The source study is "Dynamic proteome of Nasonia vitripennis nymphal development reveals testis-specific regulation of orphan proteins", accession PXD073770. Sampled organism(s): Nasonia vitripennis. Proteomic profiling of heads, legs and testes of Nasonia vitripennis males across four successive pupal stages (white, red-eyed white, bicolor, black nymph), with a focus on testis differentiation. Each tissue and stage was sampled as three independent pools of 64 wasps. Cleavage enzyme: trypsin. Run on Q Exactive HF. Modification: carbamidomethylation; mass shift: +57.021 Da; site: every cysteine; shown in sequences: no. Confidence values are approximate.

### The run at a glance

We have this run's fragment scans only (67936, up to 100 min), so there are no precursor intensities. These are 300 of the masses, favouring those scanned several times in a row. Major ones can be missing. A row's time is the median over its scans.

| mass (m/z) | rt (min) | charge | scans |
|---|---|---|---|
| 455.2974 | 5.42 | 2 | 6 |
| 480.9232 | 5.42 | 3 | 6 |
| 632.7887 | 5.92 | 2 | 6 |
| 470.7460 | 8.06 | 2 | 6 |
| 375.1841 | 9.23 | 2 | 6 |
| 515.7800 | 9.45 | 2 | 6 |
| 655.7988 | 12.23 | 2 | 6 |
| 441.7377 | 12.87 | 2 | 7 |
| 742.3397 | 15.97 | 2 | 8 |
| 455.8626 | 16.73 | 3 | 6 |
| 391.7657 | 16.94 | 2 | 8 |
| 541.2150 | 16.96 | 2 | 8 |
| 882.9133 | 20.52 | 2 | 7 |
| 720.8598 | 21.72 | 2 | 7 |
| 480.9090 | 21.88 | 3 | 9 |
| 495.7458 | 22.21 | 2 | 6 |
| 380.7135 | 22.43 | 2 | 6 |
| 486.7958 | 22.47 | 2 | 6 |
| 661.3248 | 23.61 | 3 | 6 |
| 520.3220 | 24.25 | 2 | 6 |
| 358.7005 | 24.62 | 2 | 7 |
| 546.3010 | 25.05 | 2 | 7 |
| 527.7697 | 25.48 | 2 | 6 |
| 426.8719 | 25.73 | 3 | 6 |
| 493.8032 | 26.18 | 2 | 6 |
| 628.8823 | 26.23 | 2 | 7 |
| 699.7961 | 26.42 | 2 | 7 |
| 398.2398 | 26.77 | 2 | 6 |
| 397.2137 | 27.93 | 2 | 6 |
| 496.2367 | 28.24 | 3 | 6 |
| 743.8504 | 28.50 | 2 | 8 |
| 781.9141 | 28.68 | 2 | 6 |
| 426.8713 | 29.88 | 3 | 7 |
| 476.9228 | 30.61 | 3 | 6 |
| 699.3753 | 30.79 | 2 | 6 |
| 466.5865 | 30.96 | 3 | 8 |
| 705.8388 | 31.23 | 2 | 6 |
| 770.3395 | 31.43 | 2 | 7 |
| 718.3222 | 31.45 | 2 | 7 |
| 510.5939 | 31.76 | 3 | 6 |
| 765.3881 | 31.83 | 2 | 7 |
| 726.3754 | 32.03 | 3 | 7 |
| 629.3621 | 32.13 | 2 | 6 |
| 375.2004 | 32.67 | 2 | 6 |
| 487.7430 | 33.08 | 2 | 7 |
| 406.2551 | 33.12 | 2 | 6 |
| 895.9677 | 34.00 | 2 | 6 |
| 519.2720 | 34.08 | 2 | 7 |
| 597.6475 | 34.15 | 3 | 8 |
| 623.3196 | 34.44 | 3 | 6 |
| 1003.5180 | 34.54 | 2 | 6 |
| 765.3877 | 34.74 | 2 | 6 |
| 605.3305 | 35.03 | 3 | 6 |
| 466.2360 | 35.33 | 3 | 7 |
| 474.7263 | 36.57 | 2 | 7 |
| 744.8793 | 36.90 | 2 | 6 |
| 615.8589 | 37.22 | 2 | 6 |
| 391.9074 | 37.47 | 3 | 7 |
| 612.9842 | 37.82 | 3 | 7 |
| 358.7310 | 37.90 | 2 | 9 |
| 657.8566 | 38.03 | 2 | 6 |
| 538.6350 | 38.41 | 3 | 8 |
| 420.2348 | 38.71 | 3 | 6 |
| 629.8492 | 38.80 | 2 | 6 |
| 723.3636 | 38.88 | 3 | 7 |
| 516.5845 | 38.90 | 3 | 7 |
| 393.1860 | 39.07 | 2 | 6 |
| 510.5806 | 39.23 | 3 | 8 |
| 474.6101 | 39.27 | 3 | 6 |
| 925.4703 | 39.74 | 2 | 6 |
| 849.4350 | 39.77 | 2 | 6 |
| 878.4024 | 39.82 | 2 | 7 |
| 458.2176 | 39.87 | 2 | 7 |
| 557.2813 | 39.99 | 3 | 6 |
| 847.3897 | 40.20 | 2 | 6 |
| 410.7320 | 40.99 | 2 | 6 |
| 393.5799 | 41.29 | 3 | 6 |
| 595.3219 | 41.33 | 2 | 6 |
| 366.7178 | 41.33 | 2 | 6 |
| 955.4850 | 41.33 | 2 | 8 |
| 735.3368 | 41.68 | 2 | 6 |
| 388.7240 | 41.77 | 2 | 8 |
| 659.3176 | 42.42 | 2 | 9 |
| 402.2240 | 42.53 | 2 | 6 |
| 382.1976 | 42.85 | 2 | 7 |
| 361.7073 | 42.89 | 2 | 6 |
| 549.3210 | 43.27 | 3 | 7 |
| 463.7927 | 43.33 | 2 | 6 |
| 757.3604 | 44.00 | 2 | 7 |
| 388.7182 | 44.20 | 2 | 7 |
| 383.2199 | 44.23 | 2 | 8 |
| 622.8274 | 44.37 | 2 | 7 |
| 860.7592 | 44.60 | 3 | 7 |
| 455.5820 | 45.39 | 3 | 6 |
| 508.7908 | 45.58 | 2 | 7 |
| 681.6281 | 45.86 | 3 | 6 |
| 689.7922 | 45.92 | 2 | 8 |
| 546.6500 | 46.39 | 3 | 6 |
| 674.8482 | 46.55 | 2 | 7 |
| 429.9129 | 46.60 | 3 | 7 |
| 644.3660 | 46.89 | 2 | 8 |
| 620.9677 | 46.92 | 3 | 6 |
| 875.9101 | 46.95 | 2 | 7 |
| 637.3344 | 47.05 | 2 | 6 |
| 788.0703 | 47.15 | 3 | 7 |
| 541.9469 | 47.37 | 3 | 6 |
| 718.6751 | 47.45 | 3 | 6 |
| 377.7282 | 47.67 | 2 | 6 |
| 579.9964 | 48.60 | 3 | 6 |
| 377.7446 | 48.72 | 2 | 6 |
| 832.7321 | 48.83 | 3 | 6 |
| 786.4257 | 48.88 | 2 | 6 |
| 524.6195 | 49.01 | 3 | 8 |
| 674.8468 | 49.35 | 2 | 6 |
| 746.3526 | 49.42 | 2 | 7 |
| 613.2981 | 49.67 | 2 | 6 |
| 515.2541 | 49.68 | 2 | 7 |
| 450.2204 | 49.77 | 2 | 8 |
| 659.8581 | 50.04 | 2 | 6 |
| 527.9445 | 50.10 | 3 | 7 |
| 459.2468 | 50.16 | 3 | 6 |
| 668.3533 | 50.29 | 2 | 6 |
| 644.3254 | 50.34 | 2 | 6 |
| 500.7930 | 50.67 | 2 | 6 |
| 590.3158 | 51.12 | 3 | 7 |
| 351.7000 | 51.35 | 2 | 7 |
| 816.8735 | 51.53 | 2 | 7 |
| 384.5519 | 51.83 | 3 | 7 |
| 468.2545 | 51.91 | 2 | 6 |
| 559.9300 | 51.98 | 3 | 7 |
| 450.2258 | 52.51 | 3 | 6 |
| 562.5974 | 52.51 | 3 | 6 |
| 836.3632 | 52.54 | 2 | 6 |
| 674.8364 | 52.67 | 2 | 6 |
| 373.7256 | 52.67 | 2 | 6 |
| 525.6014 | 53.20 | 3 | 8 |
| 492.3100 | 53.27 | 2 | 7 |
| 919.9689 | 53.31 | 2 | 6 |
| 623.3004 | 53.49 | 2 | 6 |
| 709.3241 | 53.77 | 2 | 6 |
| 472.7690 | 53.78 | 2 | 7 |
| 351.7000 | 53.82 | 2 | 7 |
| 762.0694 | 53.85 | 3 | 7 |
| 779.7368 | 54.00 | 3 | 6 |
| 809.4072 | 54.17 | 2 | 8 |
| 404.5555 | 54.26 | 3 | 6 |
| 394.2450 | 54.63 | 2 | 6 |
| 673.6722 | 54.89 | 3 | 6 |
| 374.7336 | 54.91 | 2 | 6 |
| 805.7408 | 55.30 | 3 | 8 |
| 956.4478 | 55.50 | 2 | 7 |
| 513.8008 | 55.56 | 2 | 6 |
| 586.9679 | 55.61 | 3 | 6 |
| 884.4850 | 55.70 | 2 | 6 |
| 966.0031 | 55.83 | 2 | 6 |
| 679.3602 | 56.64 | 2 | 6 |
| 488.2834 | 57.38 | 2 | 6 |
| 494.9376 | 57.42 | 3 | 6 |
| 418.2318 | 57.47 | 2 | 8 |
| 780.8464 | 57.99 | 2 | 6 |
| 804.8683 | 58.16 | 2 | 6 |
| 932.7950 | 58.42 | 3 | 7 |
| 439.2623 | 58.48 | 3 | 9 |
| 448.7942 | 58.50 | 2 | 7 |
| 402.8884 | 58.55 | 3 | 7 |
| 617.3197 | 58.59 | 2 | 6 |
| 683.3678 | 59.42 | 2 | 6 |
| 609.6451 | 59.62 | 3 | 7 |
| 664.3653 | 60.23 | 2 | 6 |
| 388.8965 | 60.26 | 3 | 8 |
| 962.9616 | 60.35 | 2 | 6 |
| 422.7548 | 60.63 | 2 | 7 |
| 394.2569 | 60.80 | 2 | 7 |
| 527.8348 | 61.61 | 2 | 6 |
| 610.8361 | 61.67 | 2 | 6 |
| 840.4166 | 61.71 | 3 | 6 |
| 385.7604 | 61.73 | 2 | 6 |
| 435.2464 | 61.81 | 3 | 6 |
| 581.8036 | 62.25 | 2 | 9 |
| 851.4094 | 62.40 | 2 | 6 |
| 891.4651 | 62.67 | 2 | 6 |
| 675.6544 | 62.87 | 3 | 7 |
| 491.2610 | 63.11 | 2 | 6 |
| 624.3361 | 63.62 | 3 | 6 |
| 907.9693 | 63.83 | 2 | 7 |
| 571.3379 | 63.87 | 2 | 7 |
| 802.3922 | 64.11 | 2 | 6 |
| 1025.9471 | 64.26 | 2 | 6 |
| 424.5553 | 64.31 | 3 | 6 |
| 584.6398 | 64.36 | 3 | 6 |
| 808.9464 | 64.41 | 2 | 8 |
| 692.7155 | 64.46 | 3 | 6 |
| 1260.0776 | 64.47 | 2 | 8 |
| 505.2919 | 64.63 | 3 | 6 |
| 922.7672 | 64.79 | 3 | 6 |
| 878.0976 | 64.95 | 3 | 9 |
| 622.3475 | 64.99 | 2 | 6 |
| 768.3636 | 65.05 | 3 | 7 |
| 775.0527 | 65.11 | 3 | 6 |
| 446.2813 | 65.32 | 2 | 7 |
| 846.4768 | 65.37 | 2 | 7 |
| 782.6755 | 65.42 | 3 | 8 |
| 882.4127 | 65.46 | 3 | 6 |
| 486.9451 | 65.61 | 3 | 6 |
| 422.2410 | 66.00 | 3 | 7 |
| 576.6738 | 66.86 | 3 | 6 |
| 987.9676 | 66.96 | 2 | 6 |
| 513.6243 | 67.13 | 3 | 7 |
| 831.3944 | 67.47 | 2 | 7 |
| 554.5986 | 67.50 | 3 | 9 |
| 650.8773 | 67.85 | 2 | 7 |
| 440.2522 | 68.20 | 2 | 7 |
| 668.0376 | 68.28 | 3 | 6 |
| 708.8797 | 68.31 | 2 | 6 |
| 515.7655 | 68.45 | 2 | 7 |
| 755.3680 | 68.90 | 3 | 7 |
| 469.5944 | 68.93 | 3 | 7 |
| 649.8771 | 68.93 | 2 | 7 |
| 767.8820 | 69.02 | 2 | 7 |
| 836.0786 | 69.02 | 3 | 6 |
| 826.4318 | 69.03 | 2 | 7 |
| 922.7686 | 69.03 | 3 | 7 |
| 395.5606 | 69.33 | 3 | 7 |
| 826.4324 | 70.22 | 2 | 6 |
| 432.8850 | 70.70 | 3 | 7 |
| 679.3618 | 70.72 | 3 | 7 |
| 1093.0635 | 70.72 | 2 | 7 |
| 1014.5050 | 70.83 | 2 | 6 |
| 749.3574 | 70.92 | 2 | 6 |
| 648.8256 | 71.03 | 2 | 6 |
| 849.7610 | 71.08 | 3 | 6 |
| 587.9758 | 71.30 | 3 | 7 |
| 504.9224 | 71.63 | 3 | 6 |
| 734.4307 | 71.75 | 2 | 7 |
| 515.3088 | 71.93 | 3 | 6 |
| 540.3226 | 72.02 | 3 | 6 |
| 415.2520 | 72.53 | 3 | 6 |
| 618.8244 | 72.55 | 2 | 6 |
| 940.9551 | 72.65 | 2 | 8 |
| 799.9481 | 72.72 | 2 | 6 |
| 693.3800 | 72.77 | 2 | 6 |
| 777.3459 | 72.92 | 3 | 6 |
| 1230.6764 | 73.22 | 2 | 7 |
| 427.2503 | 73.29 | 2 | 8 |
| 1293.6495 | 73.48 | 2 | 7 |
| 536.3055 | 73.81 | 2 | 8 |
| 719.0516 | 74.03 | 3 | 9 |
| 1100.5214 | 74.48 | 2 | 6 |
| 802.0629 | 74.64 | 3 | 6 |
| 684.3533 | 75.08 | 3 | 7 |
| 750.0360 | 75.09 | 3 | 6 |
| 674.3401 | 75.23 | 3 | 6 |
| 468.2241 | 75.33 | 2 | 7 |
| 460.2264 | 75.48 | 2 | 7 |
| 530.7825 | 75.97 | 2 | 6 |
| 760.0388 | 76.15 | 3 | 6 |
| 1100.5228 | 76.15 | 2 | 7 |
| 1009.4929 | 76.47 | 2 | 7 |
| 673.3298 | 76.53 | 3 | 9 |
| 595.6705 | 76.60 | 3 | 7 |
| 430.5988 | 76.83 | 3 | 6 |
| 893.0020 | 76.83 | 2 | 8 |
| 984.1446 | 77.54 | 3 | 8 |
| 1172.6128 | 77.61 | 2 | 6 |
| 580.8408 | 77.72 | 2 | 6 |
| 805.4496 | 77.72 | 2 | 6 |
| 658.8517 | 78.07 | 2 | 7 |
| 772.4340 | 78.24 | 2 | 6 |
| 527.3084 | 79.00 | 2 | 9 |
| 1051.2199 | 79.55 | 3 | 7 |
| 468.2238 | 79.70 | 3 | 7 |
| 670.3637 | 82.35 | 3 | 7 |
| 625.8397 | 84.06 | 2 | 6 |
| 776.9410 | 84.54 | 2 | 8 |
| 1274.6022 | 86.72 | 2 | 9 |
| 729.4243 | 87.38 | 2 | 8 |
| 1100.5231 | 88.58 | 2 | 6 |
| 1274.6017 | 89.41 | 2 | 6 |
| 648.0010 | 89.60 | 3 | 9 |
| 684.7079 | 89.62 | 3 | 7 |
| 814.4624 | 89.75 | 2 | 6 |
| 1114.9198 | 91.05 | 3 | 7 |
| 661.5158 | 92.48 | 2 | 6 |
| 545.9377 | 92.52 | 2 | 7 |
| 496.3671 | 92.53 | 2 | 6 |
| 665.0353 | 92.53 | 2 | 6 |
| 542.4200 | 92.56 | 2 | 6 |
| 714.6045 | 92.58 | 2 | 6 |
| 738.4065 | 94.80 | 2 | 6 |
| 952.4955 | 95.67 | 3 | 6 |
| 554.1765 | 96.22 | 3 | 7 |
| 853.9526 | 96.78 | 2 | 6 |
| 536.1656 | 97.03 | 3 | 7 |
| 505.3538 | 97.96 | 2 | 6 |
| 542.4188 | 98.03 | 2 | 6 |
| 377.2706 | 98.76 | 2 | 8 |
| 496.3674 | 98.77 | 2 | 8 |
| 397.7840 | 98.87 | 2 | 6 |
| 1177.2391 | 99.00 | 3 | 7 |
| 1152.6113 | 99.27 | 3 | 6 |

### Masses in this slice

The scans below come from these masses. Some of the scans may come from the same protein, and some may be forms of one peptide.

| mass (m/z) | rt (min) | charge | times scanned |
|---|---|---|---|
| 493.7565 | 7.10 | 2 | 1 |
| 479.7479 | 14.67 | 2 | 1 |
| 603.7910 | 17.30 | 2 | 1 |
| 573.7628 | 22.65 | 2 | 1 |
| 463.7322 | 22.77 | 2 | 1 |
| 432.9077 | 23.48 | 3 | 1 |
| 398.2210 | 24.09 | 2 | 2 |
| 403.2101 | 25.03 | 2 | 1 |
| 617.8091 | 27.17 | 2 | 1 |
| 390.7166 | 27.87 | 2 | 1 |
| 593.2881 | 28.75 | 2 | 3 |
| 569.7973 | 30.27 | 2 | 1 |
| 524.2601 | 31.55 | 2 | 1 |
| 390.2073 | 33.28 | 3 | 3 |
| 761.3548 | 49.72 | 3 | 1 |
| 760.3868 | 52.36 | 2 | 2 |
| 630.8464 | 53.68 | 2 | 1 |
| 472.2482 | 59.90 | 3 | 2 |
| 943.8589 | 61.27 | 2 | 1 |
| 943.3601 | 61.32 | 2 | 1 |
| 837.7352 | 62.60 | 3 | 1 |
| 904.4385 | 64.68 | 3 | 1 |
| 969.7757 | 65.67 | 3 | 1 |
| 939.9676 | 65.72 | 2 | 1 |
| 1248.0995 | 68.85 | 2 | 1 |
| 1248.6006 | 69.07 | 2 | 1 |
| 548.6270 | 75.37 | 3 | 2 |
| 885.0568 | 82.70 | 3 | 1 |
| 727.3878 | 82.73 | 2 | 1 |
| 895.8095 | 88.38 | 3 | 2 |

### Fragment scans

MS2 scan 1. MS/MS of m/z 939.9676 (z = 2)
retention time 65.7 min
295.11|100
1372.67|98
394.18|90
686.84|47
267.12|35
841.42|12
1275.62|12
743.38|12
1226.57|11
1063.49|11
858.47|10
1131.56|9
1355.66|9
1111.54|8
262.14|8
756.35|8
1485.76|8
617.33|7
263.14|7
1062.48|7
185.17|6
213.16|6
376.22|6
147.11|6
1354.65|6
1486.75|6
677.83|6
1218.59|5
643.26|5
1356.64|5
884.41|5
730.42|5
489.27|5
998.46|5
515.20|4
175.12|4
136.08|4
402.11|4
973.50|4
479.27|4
Ion assignments: imm. Y (136.08) | y1 (147.11) | int(VL-CO) (185.17) | int(VL) (213.16) | y2 (262.14) | int(YV) (263.14) | a2 (267.12) | b2 (295.11) | int(YVL) (376.22) | b3 (394.18) | y4 (489.27) | y5 (617.33) | y13-H2O^2+ (677.83) | y13^2+ (686.84) | y14^2+ (743.38) | y7 (858.47) | y8 (973.50) | y10 (1131.56) | y11 (1218.59) | y12 (1275.62) | y13-H2O (1354.65) | y13-H2O 13C (1355.66) | y13 (1372.67) | y14 (1485.76)
Peptide matches:
1) MYVLPGSGTDQIQNIDK (99%)
From: Nidogen (A0A7M7Q578)

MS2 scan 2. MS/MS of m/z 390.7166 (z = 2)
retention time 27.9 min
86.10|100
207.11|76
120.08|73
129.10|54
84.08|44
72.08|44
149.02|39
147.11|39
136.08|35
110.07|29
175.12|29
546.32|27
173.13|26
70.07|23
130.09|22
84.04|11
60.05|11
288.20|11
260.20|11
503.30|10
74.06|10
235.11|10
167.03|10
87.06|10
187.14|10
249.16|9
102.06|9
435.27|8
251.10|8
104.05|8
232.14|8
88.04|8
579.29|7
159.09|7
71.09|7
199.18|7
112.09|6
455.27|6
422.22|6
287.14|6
Ion assignments: none
Peptide matches: no confident match

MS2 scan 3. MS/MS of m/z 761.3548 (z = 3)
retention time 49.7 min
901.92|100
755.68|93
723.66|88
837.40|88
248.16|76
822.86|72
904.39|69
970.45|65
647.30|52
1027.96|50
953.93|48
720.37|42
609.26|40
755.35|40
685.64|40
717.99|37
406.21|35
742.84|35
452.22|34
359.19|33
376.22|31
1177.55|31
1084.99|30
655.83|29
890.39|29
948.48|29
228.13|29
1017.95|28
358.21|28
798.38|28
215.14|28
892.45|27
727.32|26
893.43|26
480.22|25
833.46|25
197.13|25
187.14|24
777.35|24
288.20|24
Ion assignments: b2 (228.13) | y2 (248.16) | y3-H2O (358.21) | y3-NH3 (359.19) | y3 (376.22) | a4 (452.22) | b4 (480.22) | b5 (609.26) | y15^3+ (647.30) | y10^2+ (655.83) | y16^3+ (685.64) | y17^3+ (723.66) | b12^2+ (742.84) | parent-H2O^3+ (755.35) | parent-NH3^3+ (755.68) | y6 (798.38) | b13^2+ (822.86) | y13^2+ (837.40) | y14^2+ (901.92) | b14^2+ (904.39) | b15^2+ (953.93) | y15^2+ (970.45) | b16^2+ (1017.95) | y16^2+ (1027.96) | y17^2+ (1084.99)
Peptide matches:
1) INDHEFTDRDLQCYVQTK (99%)
From: Nidogen (A0A7M7Q578)

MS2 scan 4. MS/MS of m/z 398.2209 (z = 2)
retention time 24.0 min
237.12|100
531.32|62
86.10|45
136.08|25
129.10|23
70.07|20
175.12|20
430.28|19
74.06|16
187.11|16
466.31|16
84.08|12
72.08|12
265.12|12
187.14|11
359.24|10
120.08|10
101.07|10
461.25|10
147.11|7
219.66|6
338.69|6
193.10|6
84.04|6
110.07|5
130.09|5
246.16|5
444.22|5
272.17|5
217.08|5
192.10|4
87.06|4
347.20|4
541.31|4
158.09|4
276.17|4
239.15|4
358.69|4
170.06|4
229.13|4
Ion assignments: a1 (74.06) | imm. L/I (86.10) | imm. Y (136.08) | y1-NH3 (158.09) | y1 (175.12) | y2-NH3 (229.13) | a2 (237.12) | y2 (246.16) | b2 (265.12) | y6-H2O^2+ (338.69) | y3 (359.24) | y4 (430.28) | y5 (531.32)
Peptide matches:
1) TYTALAR (99%)
From: Nidogen (A0A7M7Q578)

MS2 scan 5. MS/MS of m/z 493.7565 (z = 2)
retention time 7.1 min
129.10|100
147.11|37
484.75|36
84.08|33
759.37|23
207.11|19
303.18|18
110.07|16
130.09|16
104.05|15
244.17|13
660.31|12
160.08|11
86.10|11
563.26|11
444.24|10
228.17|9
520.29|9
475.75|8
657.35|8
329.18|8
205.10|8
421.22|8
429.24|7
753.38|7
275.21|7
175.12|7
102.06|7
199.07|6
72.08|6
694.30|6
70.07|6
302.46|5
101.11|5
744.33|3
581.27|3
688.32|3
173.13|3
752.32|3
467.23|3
Ion assignments: imm. K-NH3 (84.08) | imm. L/I (86.10) | imm. K (101.11) | a1 (102.06) | imm. M (104.05) | imm. H (110.07) | y1-H2O (129.10) | y1-NH3 (130.09) | y1 (147.11) | b2-H2O (199.07) | y2 (275.21) | y5^2+ (329.18) | y7^2+ (429.24) | b4 (467.23) | parent-H2O^2+ (484.75) | y4 (520.29) | b5-H2O (563.26) | b5 (581.27) | y5 (657.35) | b6-H2O (694.30)
Peptide matches:
1) ESLHNMKK (99%)
From: Choline/carnitine acyltransferase domain-containing protein (A0A7M7H5K0)

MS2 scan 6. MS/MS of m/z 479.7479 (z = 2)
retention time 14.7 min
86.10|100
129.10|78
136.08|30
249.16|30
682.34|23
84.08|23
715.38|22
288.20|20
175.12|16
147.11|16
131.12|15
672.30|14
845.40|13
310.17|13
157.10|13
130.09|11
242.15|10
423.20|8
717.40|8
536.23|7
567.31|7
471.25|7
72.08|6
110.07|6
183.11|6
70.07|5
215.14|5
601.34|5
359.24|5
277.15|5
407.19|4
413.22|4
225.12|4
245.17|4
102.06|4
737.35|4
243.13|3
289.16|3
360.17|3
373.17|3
Ion assignments: imm. K-NH3 (84.08) | imm. L/I (86.10) | imm. E (102.06) | y1-H2O (129.10) | y1-NH3 (130.09) | imm. Y (136.08) | y1 (147.11) | a2 (249.16) | b2 (277.15) | y2 (310.17) | int(DKE) (373.17) | int(YDK) (407.19) | y6^2+ (423.20) | int(YDKE) (536.23) | y4 (567.31) | y5 (682.34) | y6 (845.40)
Peptide matches:
1) LYDKEYK (99%)
From: Nidogen (A0A7M7Q578)

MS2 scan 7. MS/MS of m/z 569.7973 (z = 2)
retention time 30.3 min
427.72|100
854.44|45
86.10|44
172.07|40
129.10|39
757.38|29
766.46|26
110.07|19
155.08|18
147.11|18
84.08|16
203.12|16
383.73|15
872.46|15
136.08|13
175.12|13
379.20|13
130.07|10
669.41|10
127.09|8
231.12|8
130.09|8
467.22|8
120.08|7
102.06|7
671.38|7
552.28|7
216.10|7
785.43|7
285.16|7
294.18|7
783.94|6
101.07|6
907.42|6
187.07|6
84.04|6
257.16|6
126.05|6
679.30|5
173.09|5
Ion assignments: imm. E-H2O (84.04) | imm. L/I (86.10) | imm. E (102.06) | b2 (172.07) | y1 (175.12) | int(EG) (187.07) | a3 (257.16) | b3 (285.16) | int(PPV) (294.18) | y7^2+ (379.20) | y8^2+ (427.72) | y7 (757.38) | y8 (854.44)
Peptide matches:
1) GNLPPVEEGAR (90%)
From: Nidogen (A0A7M7Q578)

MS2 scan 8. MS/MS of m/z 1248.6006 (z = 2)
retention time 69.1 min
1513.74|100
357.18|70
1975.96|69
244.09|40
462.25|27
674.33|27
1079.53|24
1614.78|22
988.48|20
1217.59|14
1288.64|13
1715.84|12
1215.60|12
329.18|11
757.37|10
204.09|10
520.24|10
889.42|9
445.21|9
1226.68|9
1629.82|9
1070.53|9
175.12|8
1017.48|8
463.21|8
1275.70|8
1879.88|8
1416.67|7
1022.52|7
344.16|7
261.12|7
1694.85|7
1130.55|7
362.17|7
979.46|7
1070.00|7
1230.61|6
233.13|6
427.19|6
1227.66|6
Ion assignments: y1 (175.12) | int(YP-CO) (233.13) | b2 (244.09) | int(YP) (261.12) | a3 (329.18) | int(PYT-H2O) (344.16) | b3 (357.18) | int(PYT) (362.17) | y4 (462.25) | b4 (520.24) | y6 (674.33) | y15^2+ (757.37) | y8 (889.42) | y19-H2O^2+ (979.46) | y19^2+ (988.48) | y9 (1017.48) | y20^2+ (1070.00) | y10 (1130.55) | y11 (1217.59) | y12 (1288.64) | y14 (1416.67) | y15 (1513.74) | y16 (1614.78) | y17 (1715.84) | y19 (1975.96)
Peptide matches:
1) NELYPYTTPGAASLQSQPDGMVR picked at isotope +1 (99%)
From: Nidogen (A0A7M7Q578)

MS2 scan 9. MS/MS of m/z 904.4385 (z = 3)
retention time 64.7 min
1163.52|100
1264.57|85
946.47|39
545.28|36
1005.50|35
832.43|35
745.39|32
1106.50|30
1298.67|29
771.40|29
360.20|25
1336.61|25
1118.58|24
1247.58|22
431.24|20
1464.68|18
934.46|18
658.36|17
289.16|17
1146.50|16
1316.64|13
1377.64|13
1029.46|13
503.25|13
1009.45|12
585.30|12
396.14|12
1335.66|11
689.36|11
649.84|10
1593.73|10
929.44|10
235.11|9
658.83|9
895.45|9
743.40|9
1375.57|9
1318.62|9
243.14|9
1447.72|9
Ion assignments: int(YA) (235.11) | b2 (243.14) | y2 (289.16) | y3 (360.20) | y4 (431.24) | b9^2+ (503.25) | y5 (545.28) | b5 (585.30) | y6 (658.36) | b12-H2O^2+ (658.83) | a7 (743.40) | y7 (745.39) | b7 (771.40) | y8 (832.43) | y9-NH3 (929.44) | b8 (934.46) | y9 (946.47) | b9 (1005.50) | y10 (1106.50) | b10 (1118.58) | y11-NH3 (1146.50) | y11 (1163.52) | y12 (1264.57) | b12-H2O (1316.64) | y13 (1377.64) | y14 (1464.68) | y15 (1593.73)
Peptide matches:
1) NKNVESVYALESLTGCNSSLNAANR (99%)
From: Choline/carnitine acyltransferase domain-containing protein (A0A7M7H5K0)

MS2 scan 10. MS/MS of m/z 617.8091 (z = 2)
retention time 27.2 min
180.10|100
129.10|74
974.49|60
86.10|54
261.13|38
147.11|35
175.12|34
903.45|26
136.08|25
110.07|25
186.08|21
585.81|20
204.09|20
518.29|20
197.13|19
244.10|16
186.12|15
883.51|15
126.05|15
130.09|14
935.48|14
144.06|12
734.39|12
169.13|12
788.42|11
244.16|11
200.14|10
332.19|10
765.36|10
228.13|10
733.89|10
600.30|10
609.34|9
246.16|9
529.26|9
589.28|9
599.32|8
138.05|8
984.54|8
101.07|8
Ion assignments: imm. L/I (86.10) | y1-H2O (129.10) | y1-NH3 (130.09) | y1 (147.11) | b2-CH4SO (197.13) | y2-H2O (200.14) | b2 (261.13) | y3 (332.19) | y5 (518.29) | parent-CH4SO^2+ (585.81) | y8 (788.42) | y9 (903.45) | y10 (974.49)
Peptide matches:
1) LM[Oxidation]AN[Deamidated]GNVSVNAK (98%)
From: Choline/carnitine acyltransferase domain-containing protein (A0A7M7H5K0)

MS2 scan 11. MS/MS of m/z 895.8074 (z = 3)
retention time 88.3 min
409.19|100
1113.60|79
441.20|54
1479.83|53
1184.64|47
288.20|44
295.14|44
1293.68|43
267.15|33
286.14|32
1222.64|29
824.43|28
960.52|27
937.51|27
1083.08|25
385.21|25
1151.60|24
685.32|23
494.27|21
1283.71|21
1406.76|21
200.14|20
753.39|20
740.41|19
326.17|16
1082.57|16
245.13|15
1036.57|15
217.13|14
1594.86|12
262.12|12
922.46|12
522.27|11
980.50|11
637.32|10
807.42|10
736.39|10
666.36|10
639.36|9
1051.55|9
Ion assignments: int(PF-CO) (217.13) | int(PF) (245.13) | int(FN) (262.12) | a2 (267.15) | y2 (288.20) | b2 (295.14) | int(PLD) (326.17) | b3 (409.19) | int(PLDD) (441.20) | a4 (494.27) | b4 (522.27) | int(PLDDPV) (637.32) | y5 (639.36) | int(PFPLDD) (685.32) | y6 (740.41) | y17^2+ (960.52) | y19^2+ (1082.57) | y19^2+ 13C (1083.08) | y9 (1113.60) | y10 (1184.64) | y11 (1283.71) | y13 (1479.83) | y14 (1594.86)
Peptide matches:
1) FFNIPFPLDDPVVAPLYTHVDIR (99%)
From: Nidogen (A0A7M7Q578)

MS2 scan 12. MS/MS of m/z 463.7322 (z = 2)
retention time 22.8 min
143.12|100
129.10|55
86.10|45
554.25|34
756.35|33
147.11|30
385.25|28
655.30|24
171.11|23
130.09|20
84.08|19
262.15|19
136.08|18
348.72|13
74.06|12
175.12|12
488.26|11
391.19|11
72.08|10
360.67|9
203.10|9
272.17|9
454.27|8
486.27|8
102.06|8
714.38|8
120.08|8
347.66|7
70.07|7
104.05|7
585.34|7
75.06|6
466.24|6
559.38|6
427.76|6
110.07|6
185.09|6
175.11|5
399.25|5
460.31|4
Ion assignments: imm. T (74.06) | imm. L/I (86.10) | imm. E (102.06) | imm. Y (136.08) | a2 (143.12) | b2 (171.11) | int(TT-CO) (175.11) | y1 (175.12) | int(TT-H2O) (185.09) | int(TT) (203.10) | y2 (262.15) | y3 (391.19) | y4 (554.25) | y5 (655.30) | y6 (756.35)
Peptide matches:
1) GITTYESR (99%)
From: Nidogen (A0A7M7Q578)

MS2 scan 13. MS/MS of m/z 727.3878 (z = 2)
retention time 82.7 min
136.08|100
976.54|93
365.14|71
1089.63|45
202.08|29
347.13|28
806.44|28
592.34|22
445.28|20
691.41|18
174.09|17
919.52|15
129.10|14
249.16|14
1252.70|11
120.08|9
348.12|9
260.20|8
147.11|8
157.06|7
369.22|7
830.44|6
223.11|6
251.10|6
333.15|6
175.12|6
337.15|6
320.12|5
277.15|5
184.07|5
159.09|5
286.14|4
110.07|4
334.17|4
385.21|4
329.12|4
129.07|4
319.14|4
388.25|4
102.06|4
Ion assignments: imm. F (120.08) | y1-H2O (129.10) | imm. Y (136.08) | y1 (147.11) | a2 (174.09) | b2-H2O (184.07) | b2 (202.08) | int(SY-CO) (223.11) | int(YL-CO) (249.16) | int(SY) (251.10) | y2 (260.20) | int(YL) (277.15) | int(GLD) (286.14) | int(FGQ) (333.15) | int(YLG) (334.17) | a3 (337.15) | b3-H2O (347.13) | b3-NH3 (348.12) | b3 (365.14) | int(GLDV) (385.21) | y3 (388.25) | y4 (445.28) | y5 (592.34) | y6 (691.41) | y7 (806.44) | y8 (919.52) | y9 (976.54) | y10 (1089.63) | y11 (1252.70)
Peptide matches:
1) NSYLGLDVFGQLK (99%)
From: Nidogen (A0A7M7Q578)

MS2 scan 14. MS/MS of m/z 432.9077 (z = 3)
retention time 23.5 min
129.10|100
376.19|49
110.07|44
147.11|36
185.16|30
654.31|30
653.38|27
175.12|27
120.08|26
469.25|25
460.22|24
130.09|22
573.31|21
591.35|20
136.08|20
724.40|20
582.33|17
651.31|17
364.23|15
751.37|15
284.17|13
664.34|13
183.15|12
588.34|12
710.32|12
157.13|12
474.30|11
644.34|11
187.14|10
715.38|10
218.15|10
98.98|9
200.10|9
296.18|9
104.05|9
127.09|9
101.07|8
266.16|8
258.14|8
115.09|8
Ion assignments: imm. M (104.05) | imm. H (110.07) | y1-H2O (129.10) | y1-NH3 (130.09) | y1 (147.11) | b2 (258.14) | y2-H2O (266.16) | y2 (284.17) | b4 (460.22) | y4 (469.25) | b5 (573.31) | y5 (582.33) | b6 (644.34) | y6 (653.38) | b7 (715.38) | y7 (724.40)
Peptide matches:
1) KEAMIAAINAHK (99%)
From: Choline/carnitine acyltransferase domain-containing protein (A0A7M7H5K0)

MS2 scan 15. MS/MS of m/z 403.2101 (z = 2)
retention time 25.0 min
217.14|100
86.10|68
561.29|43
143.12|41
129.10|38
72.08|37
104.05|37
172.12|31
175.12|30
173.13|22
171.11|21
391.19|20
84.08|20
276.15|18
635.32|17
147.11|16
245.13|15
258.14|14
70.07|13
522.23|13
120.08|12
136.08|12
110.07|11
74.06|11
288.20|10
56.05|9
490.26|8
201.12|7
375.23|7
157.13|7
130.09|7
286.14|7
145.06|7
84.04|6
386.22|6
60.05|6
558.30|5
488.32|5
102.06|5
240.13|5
Ion assignments: imm. V (72.08) | imm. E-H2O (84.04) | imm. K-NH3 (84.08) | imm. L/I (86.10) | imm. E (102.06) | imm. M (104.05) | y1-H2O (129.10) | y1-NH3 (130.09) | int(AV-CO) (143.12) | y1 (147.11) | int(AV) (171.11) | a2 (217.14) | b2 (245.13) | y2-H2O (258.14) | y2 (276.15) | int(AVD) (286.14) | y3 (391.19) | y4 (490.26) | y5 (561.29)
Peptide matches:
1) MIAVDEK (99%)
From: Choline/carnitine acyltransferase domain-containing protein (A0A7M7H5K0)

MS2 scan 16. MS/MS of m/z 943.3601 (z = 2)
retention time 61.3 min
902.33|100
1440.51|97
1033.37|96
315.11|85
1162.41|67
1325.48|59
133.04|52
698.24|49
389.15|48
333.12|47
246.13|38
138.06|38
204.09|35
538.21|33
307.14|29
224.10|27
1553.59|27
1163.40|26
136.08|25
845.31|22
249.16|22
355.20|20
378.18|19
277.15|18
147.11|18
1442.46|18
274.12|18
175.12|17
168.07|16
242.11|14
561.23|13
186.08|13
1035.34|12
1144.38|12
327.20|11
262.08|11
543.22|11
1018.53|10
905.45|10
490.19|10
Ion assignments: imm. C(cam) (133.04) | imm. Y (136.08) | y1 (147.11) | int(CI-CO) (246.13) | int(TC) (262.08) | int(CI) (274.12) | y2 (307.14) | b3-H2O (315.11) | b3 (333.12) | y3 (378.18) | int(CID) (389.15) | y4 (538.21) | b5-H2O (543.22) | b5 (561.23) | y5 (698.24) | y6 (845.31) | y7 (902.33) | y8 (1033.37) | y9 (1162.41) | y10 (1325.48) | y11 (1440.51) | y12 (1553.59)
Peptide matches:
1) ATCIDYEMGFCCACK (99%)
From: Nidogen (A0A7M7Q578)

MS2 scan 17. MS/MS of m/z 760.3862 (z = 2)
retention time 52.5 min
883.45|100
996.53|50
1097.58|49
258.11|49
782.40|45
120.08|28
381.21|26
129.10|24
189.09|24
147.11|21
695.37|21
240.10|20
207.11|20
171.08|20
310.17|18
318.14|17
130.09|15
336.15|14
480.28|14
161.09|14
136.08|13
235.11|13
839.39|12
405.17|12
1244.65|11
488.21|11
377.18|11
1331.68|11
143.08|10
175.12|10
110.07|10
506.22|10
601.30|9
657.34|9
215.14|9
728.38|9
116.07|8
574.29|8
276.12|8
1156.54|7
Ion assignments: imm. F (120.08) | y1-H2O (129.10) | y1-NH3 (130.09) | imm. Y (136.08) | y1 (147.11) | a2 (161.09) | b2-H2O (171.08) | b2 (189.09) | int(SF-CO) (207.11) | int(TL) (215.14) | int(SF) (235.11) | b3-H2O (258.11) | b3 (276.12) | y2 (310.17) | int(TSF-H2O) (318.14) | int(TSF) (336.15) | y3 (381.21) | b4-H2O (405.17) | y4 (480.28) | b5-H2O (506.22) | y12-H2O^2+ (657.34) | y6 (695.37) | y7 (782.40) | y8 (883.45) | y9 (996.53) | y10 (1097.58) | y11 (1244.65) | y12 (1331.68)
Peptide matches:
1) STSFTLTSSQVAYK (99%)
From: Choline/carnitine acyltransferase domain-containing protein (A0A7M7H5K0)

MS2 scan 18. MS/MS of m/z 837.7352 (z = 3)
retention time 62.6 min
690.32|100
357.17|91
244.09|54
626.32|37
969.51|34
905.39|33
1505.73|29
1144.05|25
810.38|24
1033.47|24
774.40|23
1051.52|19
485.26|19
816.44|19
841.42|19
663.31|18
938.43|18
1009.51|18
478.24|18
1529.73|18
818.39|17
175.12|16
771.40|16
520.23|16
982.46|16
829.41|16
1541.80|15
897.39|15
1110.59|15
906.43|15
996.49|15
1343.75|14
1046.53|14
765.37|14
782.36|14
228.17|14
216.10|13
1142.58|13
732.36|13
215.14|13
Ion assignments: y1 (175.12) | a2 (216.10) | b2 (244.09) | b3 (357.17) | y4 (478.24) | b4 (520.23) | y6-CH4SO (626.32) | y6 (690.32) | y15^2+ (765.37) | y8-CH4SO (841.42) | y9 (1033.47) | y15 (1529.73)
Peptide matches:
1) NELYPYTTPGAASLQSQPDGM[Oxidation]VR (90%)
From: Nidogen (A0A7M7Q578)

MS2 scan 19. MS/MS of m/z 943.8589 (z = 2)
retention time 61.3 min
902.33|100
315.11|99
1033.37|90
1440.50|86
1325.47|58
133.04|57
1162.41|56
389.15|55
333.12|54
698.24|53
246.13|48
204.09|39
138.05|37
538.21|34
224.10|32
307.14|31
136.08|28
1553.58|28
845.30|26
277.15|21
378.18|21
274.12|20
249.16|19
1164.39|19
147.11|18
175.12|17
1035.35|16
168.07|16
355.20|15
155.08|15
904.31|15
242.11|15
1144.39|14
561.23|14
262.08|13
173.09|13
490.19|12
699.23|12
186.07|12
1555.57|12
Ion assignments: imm. C(cam) (133.04) | imm. Y (136.08) | y1 (147.11) | b2-H2O (155.08) | b2 (173.09) | int(CI-CO) (246.13) | int(TC) (262.08) | int(CI) (274.12) | y2 (307.14) | b3-H2O (315.11) | b3 (333.12) | y3 (378.18) | int(CID) (389.15) | y4 (538.21) | b5 (561.23) | y5 (698.24) | y6 (845.30) | y7 (902.33) | y8 (1033.37) | y9-H2O (1144.39) | y9 (1162.41) | y10 (1325.47) | y11 (1440.50) | y12 (1553.58)
Peptide matches:
1) ATCIDYEMGFCCACK picked at isotope +1 (99%)
From: Nidogen (A0A7M7Q578)

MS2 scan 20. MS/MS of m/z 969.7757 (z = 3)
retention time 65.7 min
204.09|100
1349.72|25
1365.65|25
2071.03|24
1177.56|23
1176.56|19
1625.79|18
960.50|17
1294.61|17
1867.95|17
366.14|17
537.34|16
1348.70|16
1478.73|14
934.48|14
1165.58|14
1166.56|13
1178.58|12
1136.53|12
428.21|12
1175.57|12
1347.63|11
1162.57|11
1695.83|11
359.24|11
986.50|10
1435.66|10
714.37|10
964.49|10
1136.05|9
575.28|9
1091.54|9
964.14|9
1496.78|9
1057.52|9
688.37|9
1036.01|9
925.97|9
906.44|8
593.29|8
Ion assignments: HexNAc (204.09) | y3 (359.24) | HexHexNAc (366.14) | b5-H2O (428.21) | b6-H2O (575.28) | b6 (593.29) | b7-H2O (688.37) | b9 (906.44) | Y0^2+ (934.48) | Y1^2+ (1036.01) | y10 (1091.54) | y11 (1162.57) | Y0 (1867.95) | Y1 (2071.03)
Peptide matches:
1) SSGTIFLAETNSSDVLAR carrying about 1038 Da of N-glycan of unsettled composition, taking the precursor as the M+1 isotope peak (90%)
From: Nidogen (A0A7M7Q578)

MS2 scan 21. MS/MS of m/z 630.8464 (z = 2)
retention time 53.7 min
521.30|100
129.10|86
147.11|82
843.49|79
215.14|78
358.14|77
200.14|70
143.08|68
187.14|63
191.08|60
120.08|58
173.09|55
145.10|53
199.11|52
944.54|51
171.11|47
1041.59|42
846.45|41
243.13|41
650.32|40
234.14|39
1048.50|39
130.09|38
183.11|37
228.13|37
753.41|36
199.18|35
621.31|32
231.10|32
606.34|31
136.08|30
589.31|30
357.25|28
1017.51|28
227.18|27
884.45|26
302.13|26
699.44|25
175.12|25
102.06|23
Ion assignments: imm. E (102.06) | y1-H2O (129.10) | y1-NH3 (130.09) | a2 (145.10) | y1 (147.11) | b2 (173.09) | b3 (302.13) | y3 (357.25) | y6 (699.44)
Peptide matches:
1) TAELM[Oxidation]LQTPIK (99%)
From: Nidogen (A0A7M7Q578)

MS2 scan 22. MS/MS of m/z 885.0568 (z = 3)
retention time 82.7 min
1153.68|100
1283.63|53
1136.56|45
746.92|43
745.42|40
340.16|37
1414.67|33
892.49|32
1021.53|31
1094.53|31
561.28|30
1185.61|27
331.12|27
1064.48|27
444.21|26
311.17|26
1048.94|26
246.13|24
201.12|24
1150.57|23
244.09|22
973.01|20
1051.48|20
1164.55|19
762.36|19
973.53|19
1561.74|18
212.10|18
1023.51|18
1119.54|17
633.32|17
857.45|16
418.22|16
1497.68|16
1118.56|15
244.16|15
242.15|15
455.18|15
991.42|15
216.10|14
Ion assignments: b2 (201.12) | b3-H2O (311.17) | int(SQD) (331.12) | b4 (444.21) | y11-H2O^2+ (633.32) | y7 (745.42) | y8 (892.49) | y16^2+ (991.42) | y9 (1021.53) | y17^2+ (1048.94) | y10-H2O (1118.56) | y10-NH3 (1119.54) | y10 (1136.56) | y11 (1283.63) | y12 (1414.67) | y13 (1561.74)
Peptide matches:
1) LSQDIDMECFMFDEFGANDIKK (99%)
From: Choline/carnitine acyltransferase domain-containing protein (A0A7M7H5K0)

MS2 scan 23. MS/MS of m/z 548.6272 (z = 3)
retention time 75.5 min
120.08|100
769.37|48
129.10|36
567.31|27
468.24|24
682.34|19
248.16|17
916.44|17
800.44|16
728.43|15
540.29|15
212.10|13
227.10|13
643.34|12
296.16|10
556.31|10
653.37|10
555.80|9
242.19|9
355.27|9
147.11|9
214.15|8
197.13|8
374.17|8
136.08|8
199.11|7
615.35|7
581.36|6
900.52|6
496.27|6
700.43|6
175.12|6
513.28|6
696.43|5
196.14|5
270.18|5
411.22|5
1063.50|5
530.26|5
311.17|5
Ion assignments: imm. F (120.08) | y1-H2O (129.10) | imm. Y (136.08) | y1 (147.11) | int(PE-CO) (199.11) | int(PE) (227.10) | b2 (242.19) | y2 (248.16) | b3 (355.27) | int(PEF) (374.17) | y3 (411.22) | y4 (468.24) | y5 (567.31) | b5 (581.36) | y6 (682.34) | a6 (700.43) | b6 (728.43) | y7 (769.37) | y8 (916.44) | y9 (1063.50)
Peptide matches:
1) IKIPEFFSDVGYTK (99%)
From: Choline/carnitine acyltransferase domain-containing protein (A0A7M7H5K0)

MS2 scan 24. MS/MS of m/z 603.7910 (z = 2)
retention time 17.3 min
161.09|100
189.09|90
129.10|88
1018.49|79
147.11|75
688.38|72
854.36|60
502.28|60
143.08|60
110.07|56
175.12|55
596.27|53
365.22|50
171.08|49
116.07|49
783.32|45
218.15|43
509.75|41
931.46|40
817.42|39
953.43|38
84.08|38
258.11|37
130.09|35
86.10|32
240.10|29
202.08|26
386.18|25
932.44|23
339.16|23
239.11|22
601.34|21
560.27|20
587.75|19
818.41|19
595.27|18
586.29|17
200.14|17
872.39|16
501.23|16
Ion assignments: imm. K-NH3 (84.08) | imm. H (110.07) | y1-H2O (129.10) | y1-NH3 (130.09) | y1 (147.11) | a2 (161.09) | b2-H2O (171.08) | b2 (189.09) | y2-H2O (200.14) | int(SN) (202.08) | y2 (218.15) | b3-H2O (258.11) | y3 (365.22) | y9-NH3^2+ (501.23) | y4 (502.28) | y9^2+ (509.75) | y10^2+ (560.27) | parent-NH3^2+ (595.27) | y5 (601.34) | y6 (688.38) | y7 (817.42) | y8 (931.46) | y9 (1018.49)
Peptide matches:
1) STSNESVHFAK (99%)
From: Choline/carnitine acyltransferase domain-containing protein (A0A7M7H5K0)

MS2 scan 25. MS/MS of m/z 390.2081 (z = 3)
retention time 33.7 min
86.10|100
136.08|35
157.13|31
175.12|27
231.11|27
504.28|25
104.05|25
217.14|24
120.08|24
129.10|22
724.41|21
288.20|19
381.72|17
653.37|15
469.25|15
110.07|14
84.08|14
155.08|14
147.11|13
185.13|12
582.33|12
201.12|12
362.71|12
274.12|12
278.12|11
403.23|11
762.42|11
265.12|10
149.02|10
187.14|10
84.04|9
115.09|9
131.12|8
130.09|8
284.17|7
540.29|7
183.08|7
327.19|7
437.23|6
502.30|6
Relative to scan 14, the neutral mass is about 128.10 Da lighter. Shared peaks include scan 14's y1, y2, y4, y5, y6 and y7.
Ion assignments: imm. E-H2O (84.04) | imm. K-NH3 (84.08) | imm. L/I (86.10) | imm. M (104.05) | imm. H (110.07) | y1-H2O (129.10) | y1-NH3 (130.09) | y1 (147.11) | b2-H2O (183.08) | y2 (284.17) | y6^2+ (327.19) | y7^2+ (362.71) | y4 (469.25) | y5 (582.33) | y6 (653.37) | y7 (724.41)
Peptide matches:
1) EAMIAAINAHK (99%)
From: Choline/carnitine acyltransferase domain-containing protein (A0A7M7H5K0)

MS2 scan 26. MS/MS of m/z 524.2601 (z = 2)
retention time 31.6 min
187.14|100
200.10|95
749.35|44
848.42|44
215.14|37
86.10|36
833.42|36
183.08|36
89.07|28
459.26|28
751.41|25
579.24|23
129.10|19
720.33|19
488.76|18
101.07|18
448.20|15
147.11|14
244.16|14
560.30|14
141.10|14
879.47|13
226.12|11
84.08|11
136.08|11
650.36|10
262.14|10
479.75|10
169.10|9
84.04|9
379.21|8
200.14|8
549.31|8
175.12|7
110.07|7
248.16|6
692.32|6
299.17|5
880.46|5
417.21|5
Ion assignments: imm. E-H2O (84.04) | imm. K-NH3 (84.08) | imm. L/I (86.10) | imm. Q (101.07) | y1-H2O (129.10) | y1 (147.11) | b2-NH3 (183.08) | b2 (200.10) | y2 (262.14) | b3 (299.17) | y4 (448.20) | y5 (579.24) | y6 (692.32) | y7 (749.35) | y8 (848.42)
Peptide matches:
1) AQVGIMGEDK (99%)
From: Nidogen (A0A7M7Q578)
Further peaks fit a co-eluting peptide: TILCTPTGGK, 2+, precursor 524.28. Ions: b2 (215.14) | y5 (459.26) | y6 (560.30) | y7 (720.33) | y8 (833.42)

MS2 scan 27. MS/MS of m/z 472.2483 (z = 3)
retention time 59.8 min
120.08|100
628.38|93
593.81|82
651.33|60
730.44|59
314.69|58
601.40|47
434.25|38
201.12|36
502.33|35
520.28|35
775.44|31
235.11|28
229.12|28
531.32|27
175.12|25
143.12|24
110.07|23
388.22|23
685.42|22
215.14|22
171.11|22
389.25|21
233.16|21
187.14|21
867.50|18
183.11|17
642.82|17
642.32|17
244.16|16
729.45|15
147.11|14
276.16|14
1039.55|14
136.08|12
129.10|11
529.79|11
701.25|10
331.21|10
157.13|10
Ion assignments: imm. H (110.07) | imm. F (120.08) | y1 (175.12) | int(LT-CO) (187.14) | a2 (201.12) | int(LT) (215.14) | b2 (229.12) | y2 (276.16) | y3 (389.25) | y7^2+ (434.25) | y4 (502.33) | y9^2+ (520.28) | y10^2+ (593.81) | y5 (601.40) | y11-H2O^2+ (642.32) | y11-NH3^2+ (642.82) | y11^2+ (651.33) | y6 (730.44) | y7 (867.50) | y9 (1039.55)
Peptide matches:
1) IDFGDHEVLLTR (99%)
From: Nidogen (A0A7M7Q578)

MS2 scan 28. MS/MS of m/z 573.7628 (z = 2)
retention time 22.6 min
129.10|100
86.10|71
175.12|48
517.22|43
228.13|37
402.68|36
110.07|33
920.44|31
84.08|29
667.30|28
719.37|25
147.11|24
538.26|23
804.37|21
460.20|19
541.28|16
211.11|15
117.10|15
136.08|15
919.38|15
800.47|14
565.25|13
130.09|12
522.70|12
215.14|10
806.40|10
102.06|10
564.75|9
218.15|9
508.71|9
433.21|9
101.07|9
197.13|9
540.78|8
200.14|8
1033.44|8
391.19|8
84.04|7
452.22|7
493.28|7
Against scan 3, this peptide measures about 1135.53 Da lighter. The peaks in common include that scan's b2. Shifted by that mass, divided by the ion's charge: that scan's y15^2+ to 402.68 (y6^2+ here), y16^2+ to 460.20 (y7^2+ here), y17^2+ to 517.22 (y8^2+ here).
Ion assignments: imm. E-H2O (84.04) | imm. L/I (86.10) | imm. E (102.06) | imm. H (110.07) | y1 (175.12) | a2 (200.14) | b2-NH3 (211.11) | b2 (228.13) | y3 (391.19) | y6^2+ (402.68) | y7^2+ (460.20) | y8-NH3^2+ (508.71) | y8^2+ (517.22) | y4 (538.26) | parent-NH3^2+ (565.25) | y5 (667.30) | y6 (804.37) | y7 (919.38) | y8 (1033.44)
Peptide matches:
1) INDHEFTDR (99%)
From: Nidogen (A0A7M7Q578)

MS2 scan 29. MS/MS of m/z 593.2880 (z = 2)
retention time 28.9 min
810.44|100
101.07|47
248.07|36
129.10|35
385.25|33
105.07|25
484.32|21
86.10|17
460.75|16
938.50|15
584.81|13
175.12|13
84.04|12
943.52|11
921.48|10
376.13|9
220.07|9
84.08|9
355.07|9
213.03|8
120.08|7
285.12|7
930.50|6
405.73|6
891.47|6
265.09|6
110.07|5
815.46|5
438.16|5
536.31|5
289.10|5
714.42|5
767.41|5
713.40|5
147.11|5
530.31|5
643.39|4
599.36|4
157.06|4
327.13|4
Ion assignments: imm. Q-NH3 (84.04) | imm. L/I (86.10) | imm. Q (101.07) | y1 (175.12) | a2 (220.07) | b2 (248.07) | int(CQ) (289.10) | int(PND) (327.13) | b3 (376.13) | y3 (385.25) | y7^2+ (405.73) | y8-H2O^2+ (460.75) | y4 (484.32) | y6 (713.40) | y7 (810.44) | y8-NH3 (921.48) | y8 (938.50)
Peptide matches:
1) SCQPNDVPLR (99%)
From: Nidogen (A0A7M7Q578)

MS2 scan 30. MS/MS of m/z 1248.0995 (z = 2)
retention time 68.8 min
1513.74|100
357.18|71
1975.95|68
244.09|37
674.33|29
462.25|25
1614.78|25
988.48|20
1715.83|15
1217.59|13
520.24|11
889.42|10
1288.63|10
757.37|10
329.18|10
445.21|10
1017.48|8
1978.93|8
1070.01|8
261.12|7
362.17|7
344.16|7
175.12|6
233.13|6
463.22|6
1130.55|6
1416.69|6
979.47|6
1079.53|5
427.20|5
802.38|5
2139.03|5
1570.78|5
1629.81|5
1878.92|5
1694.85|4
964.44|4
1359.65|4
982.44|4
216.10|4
Compared with scan 18, this peptide measures about 16.00 Da lighter. Shared peaks include that scan's b2, b3, b4 and y1. Moved by the same mass, divided by the ion's charge: that scan's y4 to 462.25, y6 to 674.33, y9 to 1017.48, y15 to 1513.74, y15^2+ to 757.37.
Ion assignments: y1 (175.12) | a2 (216.10) | int(YP-CO) (233.13) | b2 (244.09) | int(YP) (261.12) | a3 (329.18) | int(PYT-H2O) (344.16) | b3 (357.18) | int(PYT) (362.17) | y4 (462.25) | b4 (520.24) | y6 (674.33) | y15^2+ (757.37) | y7 (802.38) | y8 (889.42) | b8-H2O (964.44) | y19-H2O^2+ (979.47) | b8 (982.44) | y19^2+ (988.48) | y9 (1017.48) | y20^2+ (1070.01) | y10 (1130.55) | y11 (1217.59) | y12 (1288.63) | y13 (1359.65) | y14 (1416.69) | y15 (1513.74) | y16 (1614.78) | y17 (1715.83) | y19 (1975.95) | y20 (2139.03)
Peptide matches:
1) NELYPYTTPGAASLQSQPDGMVR (99%)
From: Nidogen (A0A7M7Q578)

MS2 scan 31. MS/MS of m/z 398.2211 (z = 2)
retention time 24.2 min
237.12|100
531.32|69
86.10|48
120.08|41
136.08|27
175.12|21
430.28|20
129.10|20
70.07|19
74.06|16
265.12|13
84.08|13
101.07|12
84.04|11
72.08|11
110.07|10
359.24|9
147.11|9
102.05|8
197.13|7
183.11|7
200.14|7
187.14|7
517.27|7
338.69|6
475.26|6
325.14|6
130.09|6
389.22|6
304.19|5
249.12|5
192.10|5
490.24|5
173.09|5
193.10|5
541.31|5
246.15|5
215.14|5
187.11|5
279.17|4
The same precursor as scan 4 and at about the same time. Shared peaks include scan 4's b2, y1, y2, y3, y4 and y5.
Ion assignments: a1 (74.06) | imm. L/I (86.10) | imm. Y (136.08) | int(TA) (173.09) | y1 (175.12) | a2 (237.12) | y2 (246.15) | b2 (265.12) | y6-H2O^2+ (338.69) | y3 (359.24) | parent-H2O^2+ (389.22) | y4 (430.28) | y5 (531.32)
Peptide matches:
1) TYTALAR (99%)
From: Nidogen (A0A7M7Q578)

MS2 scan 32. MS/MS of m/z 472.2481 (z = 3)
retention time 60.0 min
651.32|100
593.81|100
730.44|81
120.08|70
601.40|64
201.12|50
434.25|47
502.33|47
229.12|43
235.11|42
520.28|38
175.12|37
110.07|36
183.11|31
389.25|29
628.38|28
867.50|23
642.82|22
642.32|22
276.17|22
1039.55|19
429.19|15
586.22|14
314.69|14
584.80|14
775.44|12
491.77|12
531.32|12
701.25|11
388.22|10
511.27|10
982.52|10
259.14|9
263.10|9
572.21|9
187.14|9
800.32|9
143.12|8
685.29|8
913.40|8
Same precursor as scan 27 and at about the same time. The peaks in common include that scan's y5, y6, y7, y7^2+, y9, y9^2+, y10^2+ and y11^2+.
Ion assignments: imm. H (110.07) | imm. F (120.08) | y1 (175.12) | a2 (201.12) | b2 (229.12) | int(DF-CO) (235.11) | y2-NH3 (259.14) | int(DF) (263.10) | y2 (276.17) | y3 (389.25) | y7^2+ (434.25) | y8^2+ (491.77) | y4 (502.33) | y9-H2O^2+ (511.27) | y9^2+ (520.28) | y10-H2O^2+ (584.80) | y10^2+ (593.81) | y5 (601.40) | y11-H2O^2+ (642.32) | y11-NH3^2+ (642.82) | y11^2+ (651.32) | b6 (685.29) | y6 (730.44) | y7 (867.50) | b8 (913.40) | y8 (982.52) | y9 (1039.55)
Peptide matches:
1) IDFGDHEVLLTR (99%)
From: Nidogen (A0A7M7Q578)

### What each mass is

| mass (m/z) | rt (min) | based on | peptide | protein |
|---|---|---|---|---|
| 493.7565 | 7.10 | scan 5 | ESLHNMKK | Choline/carnitine acyltransferase domain-containing protein (A0A7M7H5K0) |
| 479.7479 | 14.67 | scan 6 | LYDKEYK | Nidogen (A0A7M7Q578) |
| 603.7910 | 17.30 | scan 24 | STSNESVHFAK | Choline/carnitine acyltransferase domain-containing protein (A0A7M7H5K0) |
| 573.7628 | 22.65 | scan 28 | INDHEFTDR | Nidogen (A0A7M7Q578) |
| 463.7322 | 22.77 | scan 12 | GITTYESR | Nidogen (A0A7M7Q578) |
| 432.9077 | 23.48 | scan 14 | KEAMIAAINAHK | Choline/carnitine acyltransferase domain-containing protein (A0A7M7H5K0) |
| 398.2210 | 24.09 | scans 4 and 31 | TYTALAR | Nidogen (A0A7M7Q578) |
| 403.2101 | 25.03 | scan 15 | MIAVDEK | Choline/carnitine acyltransferase domain-containing protein (A0A7M7H5K0) |
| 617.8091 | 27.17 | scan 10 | LM[Oxidation]AN[Deamidated]GNVSVNAK | Choline/carnitine acyltransferase domain-containing protein (A0A7M7H5K0) |
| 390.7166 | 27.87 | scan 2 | unlabelled | - |
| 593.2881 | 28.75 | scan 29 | SCQPNDVPLR | Nidogen (A0A7M7Q578) |
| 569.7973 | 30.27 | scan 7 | GNLPPVEEGAR | Nidogen (A0A7M7Q578) |
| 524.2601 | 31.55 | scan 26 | AQVGIMGEDK | Nidogen (A0A7M7Q578) |
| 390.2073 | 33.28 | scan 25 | EAMIAAINAHK | Choline/carnitine acyltransferase domain-containing protein (A0A7M7H5K0) |
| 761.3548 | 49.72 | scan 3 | INDHEFTDRDLQCYVQTK | Nidogen (A0A7M7Q578) |
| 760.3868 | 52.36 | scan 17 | STSFTLTSSQVAYK | Choline/carnitine acyltransferase domain-containing protein (A0A7M7H5K0) |
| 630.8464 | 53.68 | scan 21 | TAELM[Oxidation]LQTPIK | Nidogen (A0A7M7Q578) |
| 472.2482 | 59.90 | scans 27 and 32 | IDFGDHEVLLTR | Nidogen (A0A7M7Q578) |
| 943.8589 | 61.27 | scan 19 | ATCIDYEMGFCCACK picked at isotope +1 | Nidogen (A0A7M7Q578) |
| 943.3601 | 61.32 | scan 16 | ATCIDYEMGFCCACK | Nidogen (A0A7M7Q578) |
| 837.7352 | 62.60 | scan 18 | NELYPYTTPGAASLQSQPDGM[Oxidation]VR | Nidogen (A0A7M7Q578) |
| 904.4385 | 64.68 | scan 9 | NKNVESVYALESLTGCNSSLNAANR | Choline/carnitine acyltransferase domain-containing protein (A0A7M7H5K0) |
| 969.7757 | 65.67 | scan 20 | SSGTIFLAETNSSDVLAR with an N-glycan of about 1038 Da, composition not settled, taking the precursor as the M+1 isotope peak | Nidogen (A0A7M7Q578) |
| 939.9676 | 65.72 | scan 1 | MYVLPGSGTDQIQNIDK | Nidogen (A0A7M7Q578) |
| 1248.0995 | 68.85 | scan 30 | NELYPYTTPGAASLQSQPDGMVR | Nidogen (A0A7M7Q578) |
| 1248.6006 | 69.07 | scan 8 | NELYPYTTPGAASLQSQPDGMVR picked at isotope +1 | Nidogen (A0A7M7Q578) |
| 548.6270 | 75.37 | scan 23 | IKIPEFFSDVGYTK | Choline/carnitine acyltransferase domain-containing protein (A0A7M7H5K0) |
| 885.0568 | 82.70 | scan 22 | LSQDIDMECFMFDEFGANDIKK | Choline/carnitine acyltransferase domain-containing protein (A0A7M7H5K0) |
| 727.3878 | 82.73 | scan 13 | NSYLGLDVFGQLK | Nidogen (A0A7M7Q578) |
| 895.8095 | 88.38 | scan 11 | FFNIPFPLDDPVVAPLYTHVDIR | Nidogen (A0A7M7Q578) |

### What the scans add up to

- Scans 1, 3, 4, 6, 7, 8, 11, 12, 13, 16, 18, 19, 20, 21, 26, 27, 28, 29, 30, 31 and 32: 16 peptides of Nidogen (A0A7M7Q578). These scans cover residues 33-73, 92-132, 212-238, 291-305, 314-323, 332-349, 353-359, 419-431, 438-460 and 517-524 of its 1377 residues.
- Scans 5, 9, 10, 14, 15, 17, 22, 23, 24 and 25: 10 peptides of Choline/carnitine acyltransferase domain-containing protein (A0A7M7H5K0). These scans cover residues 410-434, 517-538, 584-618, 639-673 and 723-730 of its 734 residues.